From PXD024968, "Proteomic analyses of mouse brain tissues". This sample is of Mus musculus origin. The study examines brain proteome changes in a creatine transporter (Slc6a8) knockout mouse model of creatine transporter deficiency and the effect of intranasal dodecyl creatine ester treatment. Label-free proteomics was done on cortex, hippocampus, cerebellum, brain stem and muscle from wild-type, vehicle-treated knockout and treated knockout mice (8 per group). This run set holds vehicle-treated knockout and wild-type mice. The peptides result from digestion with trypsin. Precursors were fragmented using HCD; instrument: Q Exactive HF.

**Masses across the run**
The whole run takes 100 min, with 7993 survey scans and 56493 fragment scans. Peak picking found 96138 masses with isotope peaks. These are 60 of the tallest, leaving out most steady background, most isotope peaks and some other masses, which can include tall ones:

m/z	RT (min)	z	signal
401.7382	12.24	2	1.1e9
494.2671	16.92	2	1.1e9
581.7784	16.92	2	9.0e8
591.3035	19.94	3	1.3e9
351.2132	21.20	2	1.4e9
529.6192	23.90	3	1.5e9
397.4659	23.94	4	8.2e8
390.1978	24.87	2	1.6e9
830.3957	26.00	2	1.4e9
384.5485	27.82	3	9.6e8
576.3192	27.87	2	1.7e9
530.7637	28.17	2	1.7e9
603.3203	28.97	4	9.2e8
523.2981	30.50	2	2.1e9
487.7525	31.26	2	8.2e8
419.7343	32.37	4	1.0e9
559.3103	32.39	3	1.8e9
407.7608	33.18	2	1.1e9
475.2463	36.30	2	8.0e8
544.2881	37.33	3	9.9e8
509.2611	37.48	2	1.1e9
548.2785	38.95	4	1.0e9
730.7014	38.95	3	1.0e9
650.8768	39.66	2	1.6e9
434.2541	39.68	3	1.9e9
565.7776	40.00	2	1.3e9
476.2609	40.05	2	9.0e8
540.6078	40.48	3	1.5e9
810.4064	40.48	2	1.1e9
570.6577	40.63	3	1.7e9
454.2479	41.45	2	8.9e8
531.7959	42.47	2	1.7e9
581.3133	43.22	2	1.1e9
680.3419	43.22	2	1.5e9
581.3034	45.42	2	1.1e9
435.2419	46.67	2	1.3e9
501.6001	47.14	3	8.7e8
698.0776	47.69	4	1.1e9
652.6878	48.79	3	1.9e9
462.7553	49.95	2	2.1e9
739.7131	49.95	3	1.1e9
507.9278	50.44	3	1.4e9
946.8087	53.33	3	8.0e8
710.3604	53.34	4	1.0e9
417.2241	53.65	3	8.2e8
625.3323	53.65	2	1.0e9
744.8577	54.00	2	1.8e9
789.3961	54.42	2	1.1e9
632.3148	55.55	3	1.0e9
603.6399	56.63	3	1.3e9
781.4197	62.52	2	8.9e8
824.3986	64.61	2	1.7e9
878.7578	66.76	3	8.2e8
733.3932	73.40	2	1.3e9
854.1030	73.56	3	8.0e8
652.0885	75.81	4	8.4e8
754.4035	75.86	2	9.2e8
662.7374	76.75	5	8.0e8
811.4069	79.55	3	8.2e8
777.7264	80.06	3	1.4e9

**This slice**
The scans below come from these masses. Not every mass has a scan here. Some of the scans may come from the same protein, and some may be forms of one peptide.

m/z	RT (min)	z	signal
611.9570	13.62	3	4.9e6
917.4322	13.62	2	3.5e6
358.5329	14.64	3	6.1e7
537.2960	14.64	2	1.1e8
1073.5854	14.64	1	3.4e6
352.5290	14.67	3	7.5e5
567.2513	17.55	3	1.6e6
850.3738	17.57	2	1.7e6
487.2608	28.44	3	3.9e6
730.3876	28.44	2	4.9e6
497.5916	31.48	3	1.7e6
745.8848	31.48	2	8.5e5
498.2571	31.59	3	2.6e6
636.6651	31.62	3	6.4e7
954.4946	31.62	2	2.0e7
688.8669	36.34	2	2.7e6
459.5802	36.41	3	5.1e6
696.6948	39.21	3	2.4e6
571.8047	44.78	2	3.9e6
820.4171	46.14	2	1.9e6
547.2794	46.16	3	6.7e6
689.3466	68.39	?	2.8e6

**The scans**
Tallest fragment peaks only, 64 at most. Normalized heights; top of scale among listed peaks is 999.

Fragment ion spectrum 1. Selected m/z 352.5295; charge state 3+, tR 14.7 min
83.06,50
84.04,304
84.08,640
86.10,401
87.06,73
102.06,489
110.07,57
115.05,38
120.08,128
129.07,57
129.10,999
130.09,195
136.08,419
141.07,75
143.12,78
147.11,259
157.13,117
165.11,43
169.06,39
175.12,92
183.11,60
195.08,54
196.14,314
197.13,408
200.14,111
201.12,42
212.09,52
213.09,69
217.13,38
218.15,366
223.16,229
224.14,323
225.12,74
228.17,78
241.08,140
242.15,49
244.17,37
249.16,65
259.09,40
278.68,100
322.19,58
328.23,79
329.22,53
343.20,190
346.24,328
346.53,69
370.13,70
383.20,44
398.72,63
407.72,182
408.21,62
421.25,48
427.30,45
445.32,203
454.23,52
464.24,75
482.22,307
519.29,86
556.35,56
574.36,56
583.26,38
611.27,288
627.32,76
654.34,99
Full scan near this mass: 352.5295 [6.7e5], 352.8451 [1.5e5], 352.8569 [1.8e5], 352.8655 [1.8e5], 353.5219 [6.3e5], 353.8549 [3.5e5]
What each peak is:
immonium E-H2O: 84.04
immonium K-NH3: 84.08
immonium L/I: 86.10
immonium E: 102.06
y1-H2O: 129.10
y1-NH3: 130.09
y1: 147.11
y3-NH3 2+: 165.11
y2-H2O: 200.14
y2-NH3: 201.12
y2: 218.15
y4 2+: 223.16
b2-H2O: 224.14
b2-NH3: 225.12
b2: 242.15
y5 2+: 278.68
y3-H2O: 328.23
y3-NH3: 329.22
y6 2+: 343.20
y3: 346.24
prec-H2O 3+: 346.53
int(EEE(-h2o)): 370.13
y7-H2O 2+: 398.72
y7 2+: 407.72
y4-H2O: 427.30
y4: 445.32
b4-H2O: 482.22
y5: 556.35
b5: 611.27
Best candidate: QLEEE(-h2o)VKAK
Confidence in the match: 0.50
Competing matches: QLEE(-h2o)EVKAK (0.35); other (0.15)
The doubt is over which residue is modified.
From: Myosin-2 (Myh2, G3UW82) (or a close relative)

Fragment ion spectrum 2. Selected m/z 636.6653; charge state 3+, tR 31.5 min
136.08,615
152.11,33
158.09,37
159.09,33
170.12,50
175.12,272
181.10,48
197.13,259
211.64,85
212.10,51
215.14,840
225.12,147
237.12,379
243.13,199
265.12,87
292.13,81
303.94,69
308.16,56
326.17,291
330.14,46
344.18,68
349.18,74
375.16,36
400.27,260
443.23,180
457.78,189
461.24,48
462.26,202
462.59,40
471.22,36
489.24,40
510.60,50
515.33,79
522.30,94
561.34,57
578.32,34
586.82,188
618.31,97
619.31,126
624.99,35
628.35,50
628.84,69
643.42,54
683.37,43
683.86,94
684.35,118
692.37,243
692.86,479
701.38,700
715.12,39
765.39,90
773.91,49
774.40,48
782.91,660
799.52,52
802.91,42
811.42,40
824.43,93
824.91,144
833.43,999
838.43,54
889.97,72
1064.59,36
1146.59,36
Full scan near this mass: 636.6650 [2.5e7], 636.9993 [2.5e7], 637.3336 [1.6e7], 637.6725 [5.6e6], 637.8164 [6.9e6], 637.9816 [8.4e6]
What each peak is:
immonium Y: 136.08
y1-NH3: 158.09
y1: 175.12
a2: 215.14
b2-H2O: 225.12
int(TY-CO): 237.12
b2: 243.13
int(TY): 265.12
int(YQ): 292.13
b3-H2O: 326.17
b3: 344.18
y6 2+: 400.27
y7 2+: 457.78
b4-H2O: 489.24
y4: 515.33
y8 2+: 522.30
y9 2+: 586.82
y10-H2O 2+: 628.35
y10-NH3 2+: 628.84
y5: 643.42
y11-H2O 2+: 692.37
y11-NH3 2+: 692.86
y11 2+: 701.38
y12-H2O 2+: 773.91
y12-NH3 2+: 774.40
y12 2+: 782.91
y6: 799.52
y13-H2O 2+: 824.43
y13-NH3 2+: 824.91
y13 2+: 833.43
y14 2+: 889.97
Best candidate: ELTYQTEEDRKNILR
Confidence in the match: 0.50
Competing matches: ELTYQTEEDRKNLLR (0.50)
The sequence fits with Ile and with Leu.
From: Myosin-2 (Myh2, G3UW82) (or a close relative)

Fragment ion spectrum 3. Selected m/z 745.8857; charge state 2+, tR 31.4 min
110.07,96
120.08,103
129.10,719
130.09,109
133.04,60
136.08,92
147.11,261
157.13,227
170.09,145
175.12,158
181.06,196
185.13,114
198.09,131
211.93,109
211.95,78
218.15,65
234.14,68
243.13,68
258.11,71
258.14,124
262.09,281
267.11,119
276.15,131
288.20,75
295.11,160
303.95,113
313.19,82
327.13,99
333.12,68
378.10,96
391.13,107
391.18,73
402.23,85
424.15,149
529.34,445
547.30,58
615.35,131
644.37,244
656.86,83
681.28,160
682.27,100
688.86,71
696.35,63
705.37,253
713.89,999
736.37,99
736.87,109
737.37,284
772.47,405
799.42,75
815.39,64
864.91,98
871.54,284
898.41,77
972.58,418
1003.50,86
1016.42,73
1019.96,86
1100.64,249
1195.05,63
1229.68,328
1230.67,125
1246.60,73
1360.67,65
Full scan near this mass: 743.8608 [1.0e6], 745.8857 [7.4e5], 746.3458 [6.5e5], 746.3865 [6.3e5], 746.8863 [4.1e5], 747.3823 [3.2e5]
What each peak is:
y1: 175.12
b2-CH4SO: 198.09
b2: 262.09
y2: 288.20
b3-CH4SO: 327.13
b3: 391.13
y4: 529.34
y10 2+: 615.35
y5: 644.37
y11-CH4SO 2+: 656.86
y11 2+: 688.86
prec-CH4SO 2+: 713.89
prec-NH3 2+: 737.37
y6: 772.47
y7: 871.54
y8: 972.58
y9: 1100.64
y10: 1229.68
Best candidate: NM(ox)EQTVKDLQLR
Confidence in the match: 0.99
From: Myosin-2 (Myh2, G3UW82)

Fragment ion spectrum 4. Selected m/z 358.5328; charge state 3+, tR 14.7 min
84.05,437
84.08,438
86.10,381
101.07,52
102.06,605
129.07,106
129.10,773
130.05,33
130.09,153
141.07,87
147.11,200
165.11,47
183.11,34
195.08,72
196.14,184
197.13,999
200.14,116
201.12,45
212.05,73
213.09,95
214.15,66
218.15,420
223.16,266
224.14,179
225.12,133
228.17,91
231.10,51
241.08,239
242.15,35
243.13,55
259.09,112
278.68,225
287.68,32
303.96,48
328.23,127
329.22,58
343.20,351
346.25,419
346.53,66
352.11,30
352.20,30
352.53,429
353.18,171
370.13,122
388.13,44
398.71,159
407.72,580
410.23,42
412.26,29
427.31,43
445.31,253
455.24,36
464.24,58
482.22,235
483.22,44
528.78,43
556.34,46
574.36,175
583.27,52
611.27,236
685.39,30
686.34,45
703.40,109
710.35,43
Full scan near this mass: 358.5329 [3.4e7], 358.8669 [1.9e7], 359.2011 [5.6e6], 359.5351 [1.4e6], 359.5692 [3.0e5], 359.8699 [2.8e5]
What each peak is:
immonium E-H2O: 84.05
immonium K-NH3: 84.08
immonium L/I: 86.10
a1: 101.07
immonium E: 102.06
y1-H2O: 129.10
y1-NH3: 130.09
y1: 147.11
y3-NH3 2+: 165.11
y2-H2O: 200.14
y2-NH3: 201.12
a2: 214.15
y2: 218.15
y4 2+: 223.16
b2-H2O: 224.14
b2-NH3: 225.12
int(VK): 228.17
int(EE-CO): 231.10
int(EE-H2O): 241.08
b2: 242.15
int(LE): 243.13
int(EE): 259.09
y5-H2O 2+: 278.68
y5 2+: 287.68
y3-H2O: 328.23
y3-NH3: 329.22
a3: 343.20
y3: 346.25
y6 2+: 352.20
prec-H2O 3+: 352.53
b3-H2O: 353.18
int(EEE-H2O): 370.13
int(EEE): 388.13
y7-H2O 2+: 407.72
y4: 445.31
b8-H2O 2+: 455.24
b8 2+: 464.24
b4-H2O: 482.22
y5: 574.36
b5-H2O: 611.27
y6-H2O: 685.39
y6: 703.40
Best candidate: QLEEEVKAK
Confidence in the match: 0.99
From: Myosin-2 (Myh2, G3UW82) (or a close relative)

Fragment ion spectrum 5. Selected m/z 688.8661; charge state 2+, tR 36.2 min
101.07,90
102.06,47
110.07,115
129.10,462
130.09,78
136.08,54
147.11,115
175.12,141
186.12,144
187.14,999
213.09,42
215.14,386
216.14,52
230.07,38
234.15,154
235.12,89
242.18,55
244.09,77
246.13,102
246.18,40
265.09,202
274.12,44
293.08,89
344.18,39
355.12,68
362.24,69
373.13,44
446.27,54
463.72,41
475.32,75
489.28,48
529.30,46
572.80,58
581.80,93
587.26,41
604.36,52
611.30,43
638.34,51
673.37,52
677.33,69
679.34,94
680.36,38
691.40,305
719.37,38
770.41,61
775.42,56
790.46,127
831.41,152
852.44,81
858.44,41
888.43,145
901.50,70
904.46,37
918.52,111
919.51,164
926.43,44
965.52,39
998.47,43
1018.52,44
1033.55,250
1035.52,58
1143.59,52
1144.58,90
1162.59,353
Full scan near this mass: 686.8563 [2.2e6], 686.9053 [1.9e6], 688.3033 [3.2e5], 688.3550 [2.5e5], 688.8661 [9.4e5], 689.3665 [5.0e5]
What each peak is:
immonium Q: 101.07
immonium E: 102.06
y1-H2O: 129.10
y1-NH3: 130.09
y1: 147.11
a2: 187.14
b2: 215.14
y2-H2O: 216.14
y2: 234.15
int(LK): 242.18
int(DQ): 244.09
b3: 344.18
int(EDQ-H2O): 355.12
y3: 362.24
int(EDQ): 373.13
y4: 475.32
y10-H2O 2+: 572.80
y10 2+: 581.80
b5: 587.26
y5: 604.36
y11 2+: 638.34
prec-NH3 2+: 680.36
y6: 691.40
y7: 790.46
y8-NH3: 901.50
y8: 918.52
b9-NH3: 998.47
y9: 1033.55
b10: 1143.59
y10-H2O: 1144.58
y10: 1162.59
Best candidate: TLEDQVSELKSK
Confidence in the match: 0.99
From: Myosin-2 (Myh2, G3UW82) (or a close relative)

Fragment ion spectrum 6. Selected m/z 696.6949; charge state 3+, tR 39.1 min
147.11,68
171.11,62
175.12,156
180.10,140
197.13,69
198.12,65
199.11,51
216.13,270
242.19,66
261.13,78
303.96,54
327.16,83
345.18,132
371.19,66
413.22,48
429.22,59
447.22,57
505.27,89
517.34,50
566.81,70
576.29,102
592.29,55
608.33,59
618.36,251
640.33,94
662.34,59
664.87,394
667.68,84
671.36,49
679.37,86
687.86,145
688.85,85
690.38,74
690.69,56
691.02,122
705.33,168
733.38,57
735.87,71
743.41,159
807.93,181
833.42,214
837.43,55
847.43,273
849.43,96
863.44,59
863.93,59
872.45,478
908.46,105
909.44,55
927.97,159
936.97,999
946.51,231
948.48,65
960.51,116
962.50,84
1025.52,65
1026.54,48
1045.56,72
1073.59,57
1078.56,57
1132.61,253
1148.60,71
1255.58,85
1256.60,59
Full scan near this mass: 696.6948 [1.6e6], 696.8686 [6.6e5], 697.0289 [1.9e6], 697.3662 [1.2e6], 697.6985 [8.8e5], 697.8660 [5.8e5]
What each peak is:
y1: 175.12
b2-H2O: 198.12
b2-NH3: 199.11
b2: 216.13
b3-H2O: 327.16
b3: 345.18
int(QQR): 413.22
y4: 505.27
y5: 618.36
y16 3+: 667.68
y11 2+: 679.37
prec-H2O 3+: 690.69
prec-NH3 3+: 691.02
y6: 733.38
b12 2+: 735.87
y12 2+: 743.41
y13 2+: 807.93
y7: 847.43
y14-H2O 2+: 863.44
y14-NH3 2+: 863.93
y14 2+: 872.45
y15-H2O 2+: 927.97
y15 2+: 936.97
b16-H2O 2+: 948.48
y8: 960.51
y9: 1073.59
Best candidate: SKEEEQQRLINDLTTQR
Confidence in the match: 0.99
From: Myosin-2 (Myh2, G3UW82)
Further peaks fit a co-eluting peptide: IM(ox)SVIKEWGTGR, 2+, precursor 696.87. Ions: b2 261.13, b4 447.22, y5 576.29, y6 705.33, y7 833.42, y8 946.51, y10 1132.61

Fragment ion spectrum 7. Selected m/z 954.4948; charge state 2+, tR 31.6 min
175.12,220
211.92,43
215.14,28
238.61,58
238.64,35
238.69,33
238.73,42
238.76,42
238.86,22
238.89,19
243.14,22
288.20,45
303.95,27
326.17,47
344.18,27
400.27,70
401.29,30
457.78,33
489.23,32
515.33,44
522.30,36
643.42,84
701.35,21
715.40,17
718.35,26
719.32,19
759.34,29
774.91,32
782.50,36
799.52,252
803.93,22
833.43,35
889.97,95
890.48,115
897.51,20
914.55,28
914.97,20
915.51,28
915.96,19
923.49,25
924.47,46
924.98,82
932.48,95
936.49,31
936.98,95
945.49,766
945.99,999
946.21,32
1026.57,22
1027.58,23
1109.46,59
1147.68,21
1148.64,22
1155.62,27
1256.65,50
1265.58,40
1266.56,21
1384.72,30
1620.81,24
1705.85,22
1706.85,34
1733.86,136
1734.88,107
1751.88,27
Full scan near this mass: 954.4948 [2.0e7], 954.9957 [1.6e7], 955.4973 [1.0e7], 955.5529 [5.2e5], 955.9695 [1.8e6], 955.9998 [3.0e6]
What each peak is:
y1: 175.12
a2: 215.14
b2: 243.14
y2: 288.20
b3-H2O: 326.17
b3: 344.18
y3: 401.29
y7 2+: 457.78
b4-H2O: 489.23
y4: 515.33
y8 2+: 522.30
y5: 643.42
b6-H2O: 718.35
b6-NH3: 719.32
y6-NH3: 782.50
y6: 799.52
y13 2+: 833.43
y14 2+: 889.97
y14 2+ isotope: 890.48
y7-NH3: 897.51
y7: 914.55
prec-H2O 2+: 945.49
prec-NH3 2+: 945.99
y8-NH3: 1026.57
y8-NH3 isotope: 1027.58
b9: 1109.46
y9-NH3: 1155.62
y10-NH3: 1256.65
b10: 1265.58
y11-NH3: 1384.72
b14: 1733.86
Best candidate: ELTYQTEEDRKNILR
Confidence in the match: 0.50
Competing matches: ELTYQTEEDRKNLLR (0.50)
The sequence fits with Ile and with Leu.
From: Myosin-2 (Myh2, G3UW82) (or a close relative)

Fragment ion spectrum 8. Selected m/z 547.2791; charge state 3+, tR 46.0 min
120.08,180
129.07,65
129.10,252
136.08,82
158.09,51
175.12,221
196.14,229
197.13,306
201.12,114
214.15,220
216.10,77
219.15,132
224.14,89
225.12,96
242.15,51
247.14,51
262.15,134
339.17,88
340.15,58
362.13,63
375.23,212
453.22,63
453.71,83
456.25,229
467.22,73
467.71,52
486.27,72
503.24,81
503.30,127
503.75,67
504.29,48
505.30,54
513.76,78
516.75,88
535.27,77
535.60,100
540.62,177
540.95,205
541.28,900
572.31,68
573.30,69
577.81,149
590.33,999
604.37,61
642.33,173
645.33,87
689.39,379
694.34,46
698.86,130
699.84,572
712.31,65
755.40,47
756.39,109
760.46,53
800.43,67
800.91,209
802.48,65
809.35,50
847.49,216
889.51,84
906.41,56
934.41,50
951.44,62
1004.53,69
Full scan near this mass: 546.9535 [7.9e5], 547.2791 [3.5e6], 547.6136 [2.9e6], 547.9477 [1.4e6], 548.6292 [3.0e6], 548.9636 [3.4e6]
What each peak is:
y1-NH3: 158.09
y1: 175.12
int(LS): 201.12
a2: 214.15
int(SQ): 216.10
b2-H2O: 224.14
b2-NH3: 225.12
b2: 242.15
y2: 262.15
b3-H2O: 339.17
b3-NH3: 340.15
y3: 375.23
b8-H2O 2+: 467.22
b8-NH3 2+: 467.71
y4-NH3: 486.27
y4: 503.30
y9 2+: 513.76
b9-H2O 2+: 516.75
prec-H2O 3+: 541.28
y5-H2O: 572.31
y5-NH3: 573.30
y10 2+: 577.81
y5: 590.33
y11 2+: 642.33
y6: 689.39
y12 2+: 699.84
y13 2+: 756.39
y7: 802.48
b8-NH3: 934.41
b8: 951.44
Best candidate: QLDEKEALVSQLSR with an aluminium ion in place of three protons (+23.958 Da); the site is not settled
Confidence in the match: 0.90
From: Myosin-2 (Myh2, G3UW82)

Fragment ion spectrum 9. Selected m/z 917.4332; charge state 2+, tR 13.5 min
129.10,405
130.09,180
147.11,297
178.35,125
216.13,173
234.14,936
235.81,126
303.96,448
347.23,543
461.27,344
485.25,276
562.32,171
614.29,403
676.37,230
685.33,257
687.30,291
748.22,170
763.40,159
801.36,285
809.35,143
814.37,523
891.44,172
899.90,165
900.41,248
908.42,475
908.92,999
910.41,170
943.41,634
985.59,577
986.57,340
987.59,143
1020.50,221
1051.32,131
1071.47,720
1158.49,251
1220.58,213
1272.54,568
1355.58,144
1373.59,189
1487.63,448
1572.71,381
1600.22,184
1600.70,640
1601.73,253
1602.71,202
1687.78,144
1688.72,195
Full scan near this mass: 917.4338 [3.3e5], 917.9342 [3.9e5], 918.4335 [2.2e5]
What each peak is:
y1-H2O: 129.10
y1-NH3: 130.09
y1: 147.11
y2-H2O: 216.13
y2: 234.14
y3: 347.23
y4: 461.27
b4: 485.25
y5: 562.32
b5: 614.29
y6: 676.37
b6: 685.33
b12 2+: 687.30
y7: 763.40
b7: 814.37
y8: 891.44
prec-H2O 2+: 908.42
prec-NH3 2+: 908.92
b8: 943.41
y9: 1020.50
b9: 1071.47
b10: 1158.49
y11: 1220.58
b11: 1272.54
b12-H2O: 1355.58
b12: 1373.59
b13: 1487.63
b14: 1600.70
b15: 1687.78
Best candidate: RQAEEAEEQSNTNLSK
Confidence in the match: 0.99
From: Myosin-2 (Myh2, G3UW82)

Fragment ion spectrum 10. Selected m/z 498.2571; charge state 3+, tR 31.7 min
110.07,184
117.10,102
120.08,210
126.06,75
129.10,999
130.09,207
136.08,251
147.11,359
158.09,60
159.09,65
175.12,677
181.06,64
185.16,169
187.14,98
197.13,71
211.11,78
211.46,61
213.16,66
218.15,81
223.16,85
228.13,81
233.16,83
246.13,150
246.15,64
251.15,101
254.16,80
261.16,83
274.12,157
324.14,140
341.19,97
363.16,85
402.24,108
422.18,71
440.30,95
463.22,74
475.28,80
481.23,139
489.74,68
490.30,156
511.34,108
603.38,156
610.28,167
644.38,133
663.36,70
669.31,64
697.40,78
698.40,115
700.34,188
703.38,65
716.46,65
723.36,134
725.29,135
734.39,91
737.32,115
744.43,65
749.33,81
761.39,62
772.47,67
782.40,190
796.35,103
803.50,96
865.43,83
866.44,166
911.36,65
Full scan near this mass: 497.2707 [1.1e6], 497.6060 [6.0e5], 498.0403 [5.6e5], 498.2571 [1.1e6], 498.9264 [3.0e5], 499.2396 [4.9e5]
What each peak is:
y1-NH3: 158.09
y1: 175.12
y4-H2O: 511.34
y5: 644.38
y6: 772.47
Best candidate: N(deam)M(ox)EQTVKDLQLR via the M+1 peak
Confidence in the match: 0.30
Competing matches: other (0.70)
From: Myosin-2 (Myh2, G3UW82), if the peptide is right

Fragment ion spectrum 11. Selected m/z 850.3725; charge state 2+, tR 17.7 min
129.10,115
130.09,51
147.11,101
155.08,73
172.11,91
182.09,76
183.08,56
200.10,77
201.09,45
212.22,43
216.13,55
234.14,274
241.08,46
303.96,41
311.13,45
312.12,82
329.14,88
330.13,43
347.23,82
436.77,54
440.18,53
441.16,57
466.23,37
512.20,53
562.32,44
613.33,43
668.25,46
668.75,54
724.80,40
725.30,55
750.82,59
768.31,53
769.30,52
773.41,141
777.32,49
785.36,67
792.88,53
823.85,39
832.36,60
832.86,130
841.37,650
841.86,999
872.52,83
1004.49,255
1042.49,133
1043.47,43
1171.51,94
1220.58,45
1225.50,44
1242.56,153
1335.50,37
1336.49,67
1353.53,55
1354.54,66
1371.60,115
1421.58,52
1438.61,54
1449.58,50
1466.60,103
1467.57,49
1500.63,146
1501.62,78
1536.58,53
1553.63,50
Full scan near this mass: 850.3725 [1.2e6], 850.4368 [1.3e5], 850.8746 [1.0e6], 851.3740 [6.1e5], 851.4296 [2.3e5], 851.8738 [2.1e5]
Relative to scan 9, this peptide measures about 134.12 Da lighter. The peaks in common include scan 9's y1, y2, y3 and y5. Shifted by that mass: scan 9's b13 to 1353.53 (b12 here), b14 to 1466.60 (b13 here), b15 to 1553.63 (b14 here).
What each peak is:
y1-H2O: 129.10
y1-NH3: 130.09
y1: 147.11
a2: 172.11
b2-H2O: 182.09
b2-NH3: 183.08
b2: 200.10
int(AE): 201.09
y2-H2O: 216.13
y2: 234.14
b3-H2O: 311.13
b3-NH3: 312.12
b3: 329.14
int(AEE): 330.13
y3: 347.23
b4-H2O: 440.18
b4-NH3: 441.16
b5-NH3: 512.20
y5: 562.32
y13 2+: 750.82
prec-H2O 2+: 841.37
prec-NH3 2+: 841.86
y9: 1042.49
y10: 1171.51
y11: 1242.56
b12-H2O: 1335.50
b12-NH3: 1336.49
b12: 1353.53
b12 isotope: 1354.54
y12: 1371.60
a13: 1438.61
b13-NH3: 1449.58
b13: 1466.60
y13: 1500.63
b14: 1553.63
Best candidate: QAEEAEEQSNTNLSK with a sodium ion in place of a proton (+21.982 Da) (unlocalised)
Confidence in the match: 0.90
From: Myosin-2 (Myh2, G3UW82)

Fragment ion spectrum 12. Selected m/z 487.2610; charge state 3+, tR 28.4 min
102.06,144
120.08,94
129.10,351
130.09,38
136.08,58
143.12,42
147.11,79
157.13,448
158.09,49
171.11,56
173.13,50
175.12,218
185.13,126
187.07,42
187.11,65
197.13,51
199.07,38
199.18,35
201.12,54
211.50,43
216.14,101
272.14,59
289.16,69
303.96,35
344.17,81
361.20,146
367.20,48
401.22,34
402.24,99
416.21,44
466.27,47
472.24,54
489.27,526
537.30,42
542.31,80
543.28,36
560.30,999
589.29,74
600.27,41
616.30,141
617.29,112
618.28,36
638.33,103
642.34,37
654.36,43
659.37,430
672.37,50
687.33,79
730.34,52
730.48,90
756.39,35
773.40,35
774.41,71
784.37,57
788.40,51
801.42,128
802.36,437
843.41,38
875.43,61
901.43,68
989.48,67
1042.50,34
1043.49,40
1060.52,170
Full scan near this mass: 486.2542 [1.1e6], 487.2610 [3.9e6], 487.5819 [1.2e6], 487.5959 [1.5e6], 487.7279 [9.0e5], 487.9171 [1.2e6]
What each peak is:
immonium E: 102.06
int(VA-CO): 143.12
a2: 157.13
y1-NH3: 158.09
int(VA): 171.11
int(LS-CO): 173.13
y1: 175.12
b2: 185.13
int(LS): 201.12
int(SK): 216.14
y4-NH3 2+: 272.14
y2-NH3: 344.17
y2: 361.20
b8 2+: 401.22
y3-NH3: 472.24
y4: 560.30
y11 2+: 638.33
y5-NH3: 642.34
b7-H2O: 654.36
y5: 659.37
b7: 672.37
y6: 788.40
b8: 801.42
y7: 875.43
y8: 989.48
y9-H2O: 1042.50
y9-NH3: 1043.49
y9: 1060.52
Best candidate: ALSKANSEVAQWR
Confidence in the match: 0.99
From: Myosin-2 (Myh2, G3UW82) (or a close relative)
Further peaks fit a co-eluting peptide: KATDAEADVASLNR, 3+, precursor 487.58. Ions: y2 289.16, b6 616.30, b7 687.33, b8 802.36, b9 901.43

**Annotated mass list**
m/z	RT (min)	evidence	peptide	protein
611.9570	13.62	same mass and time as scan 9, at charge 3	RQAEEAEEQSNTNLSK	Myh2
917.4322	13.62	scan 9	RQAEEAEEQSNTNLSK	Myh2
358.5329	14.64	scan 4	QLEEEVKAK	Myh2 (or a close relative)
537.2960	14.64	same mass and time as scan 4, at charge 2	QLEEEVKAK	Myh2 (or a close relative)
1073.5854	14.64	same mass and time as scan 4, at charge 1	QLEEEVKAK	Myh2 (or a close relative)
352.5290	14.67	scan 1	QLEEE(-h2o)VKAK (site uncertain)	Myh2 (or a close relative)
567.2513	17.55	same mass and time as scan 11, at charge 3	QAEEAEEQSNTNLSK + a sodium ion in place of a proton (+21.982 Da) (site open)	Myh2
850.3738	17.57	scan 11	QAEEAEEQSNTNLSK plus a sodium ion in place of a proton (+21.982 Da), site not determined	Myh2
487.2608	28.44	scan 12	ALSKANSEVAQWR	Myh2 (or a close relative)
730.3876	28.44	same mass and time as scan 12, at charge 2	ALSKANSEVAQWR	Myh2 (or a close relative)
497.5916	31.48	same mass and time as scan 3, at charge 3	NM(ox)EQTVKDLQLR	Myh2
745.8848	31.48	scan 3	NM(ox)EQTVKDLQLR	Myh2
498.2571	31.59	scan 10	N(deam)M(ox)EQTVKDLQLR via the M+1 peak (only a guess)	Myh2, if the peptide is right
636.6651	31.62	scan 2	ELTYQTEEDRKNILR (I or L uncertain)	Myh2 (or a close relative)
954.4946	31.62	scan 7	ELTYQTEEDRKNILR (I or L uncertain)	Myh2 (or a close relative)
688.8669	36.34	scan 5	TLEDQVSELKSK	Myh2 (or a close relative)
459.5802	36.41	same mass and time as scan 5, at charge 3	TLEDQVSELKSK	Myh2 (or a close relative)
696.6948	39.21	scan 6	SKEEEQQRLINDLTTQR	Myh2
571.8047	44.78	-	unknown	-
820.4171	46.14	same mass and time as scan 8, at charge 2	QLDEKEALVSQLSR plus an aluminium ion in place of three protons (+23.958 Da), site not determined	Myh2
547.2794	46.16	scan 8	QLDEKEALVSQLSR with an aluminium ion in place of three protons (+23.958 Da) (unlocalised)	Myh2
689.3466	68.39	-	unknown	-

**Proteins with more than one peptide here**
- Scans 1, 2, 3, 4, 5, 6, 7, 8, 9, 11 and 12: 9 peptides of Myosin-2 (Myh2, G3UW82). These scans cover residues 1258-1284, 1297-1310, 1325-1333, 1367-1379, 1792-1803, 1856-1870 and 1887-1902 of its 1942 residues. 4 of the peptides could also come from a close relative. Scan 10 may belong here too.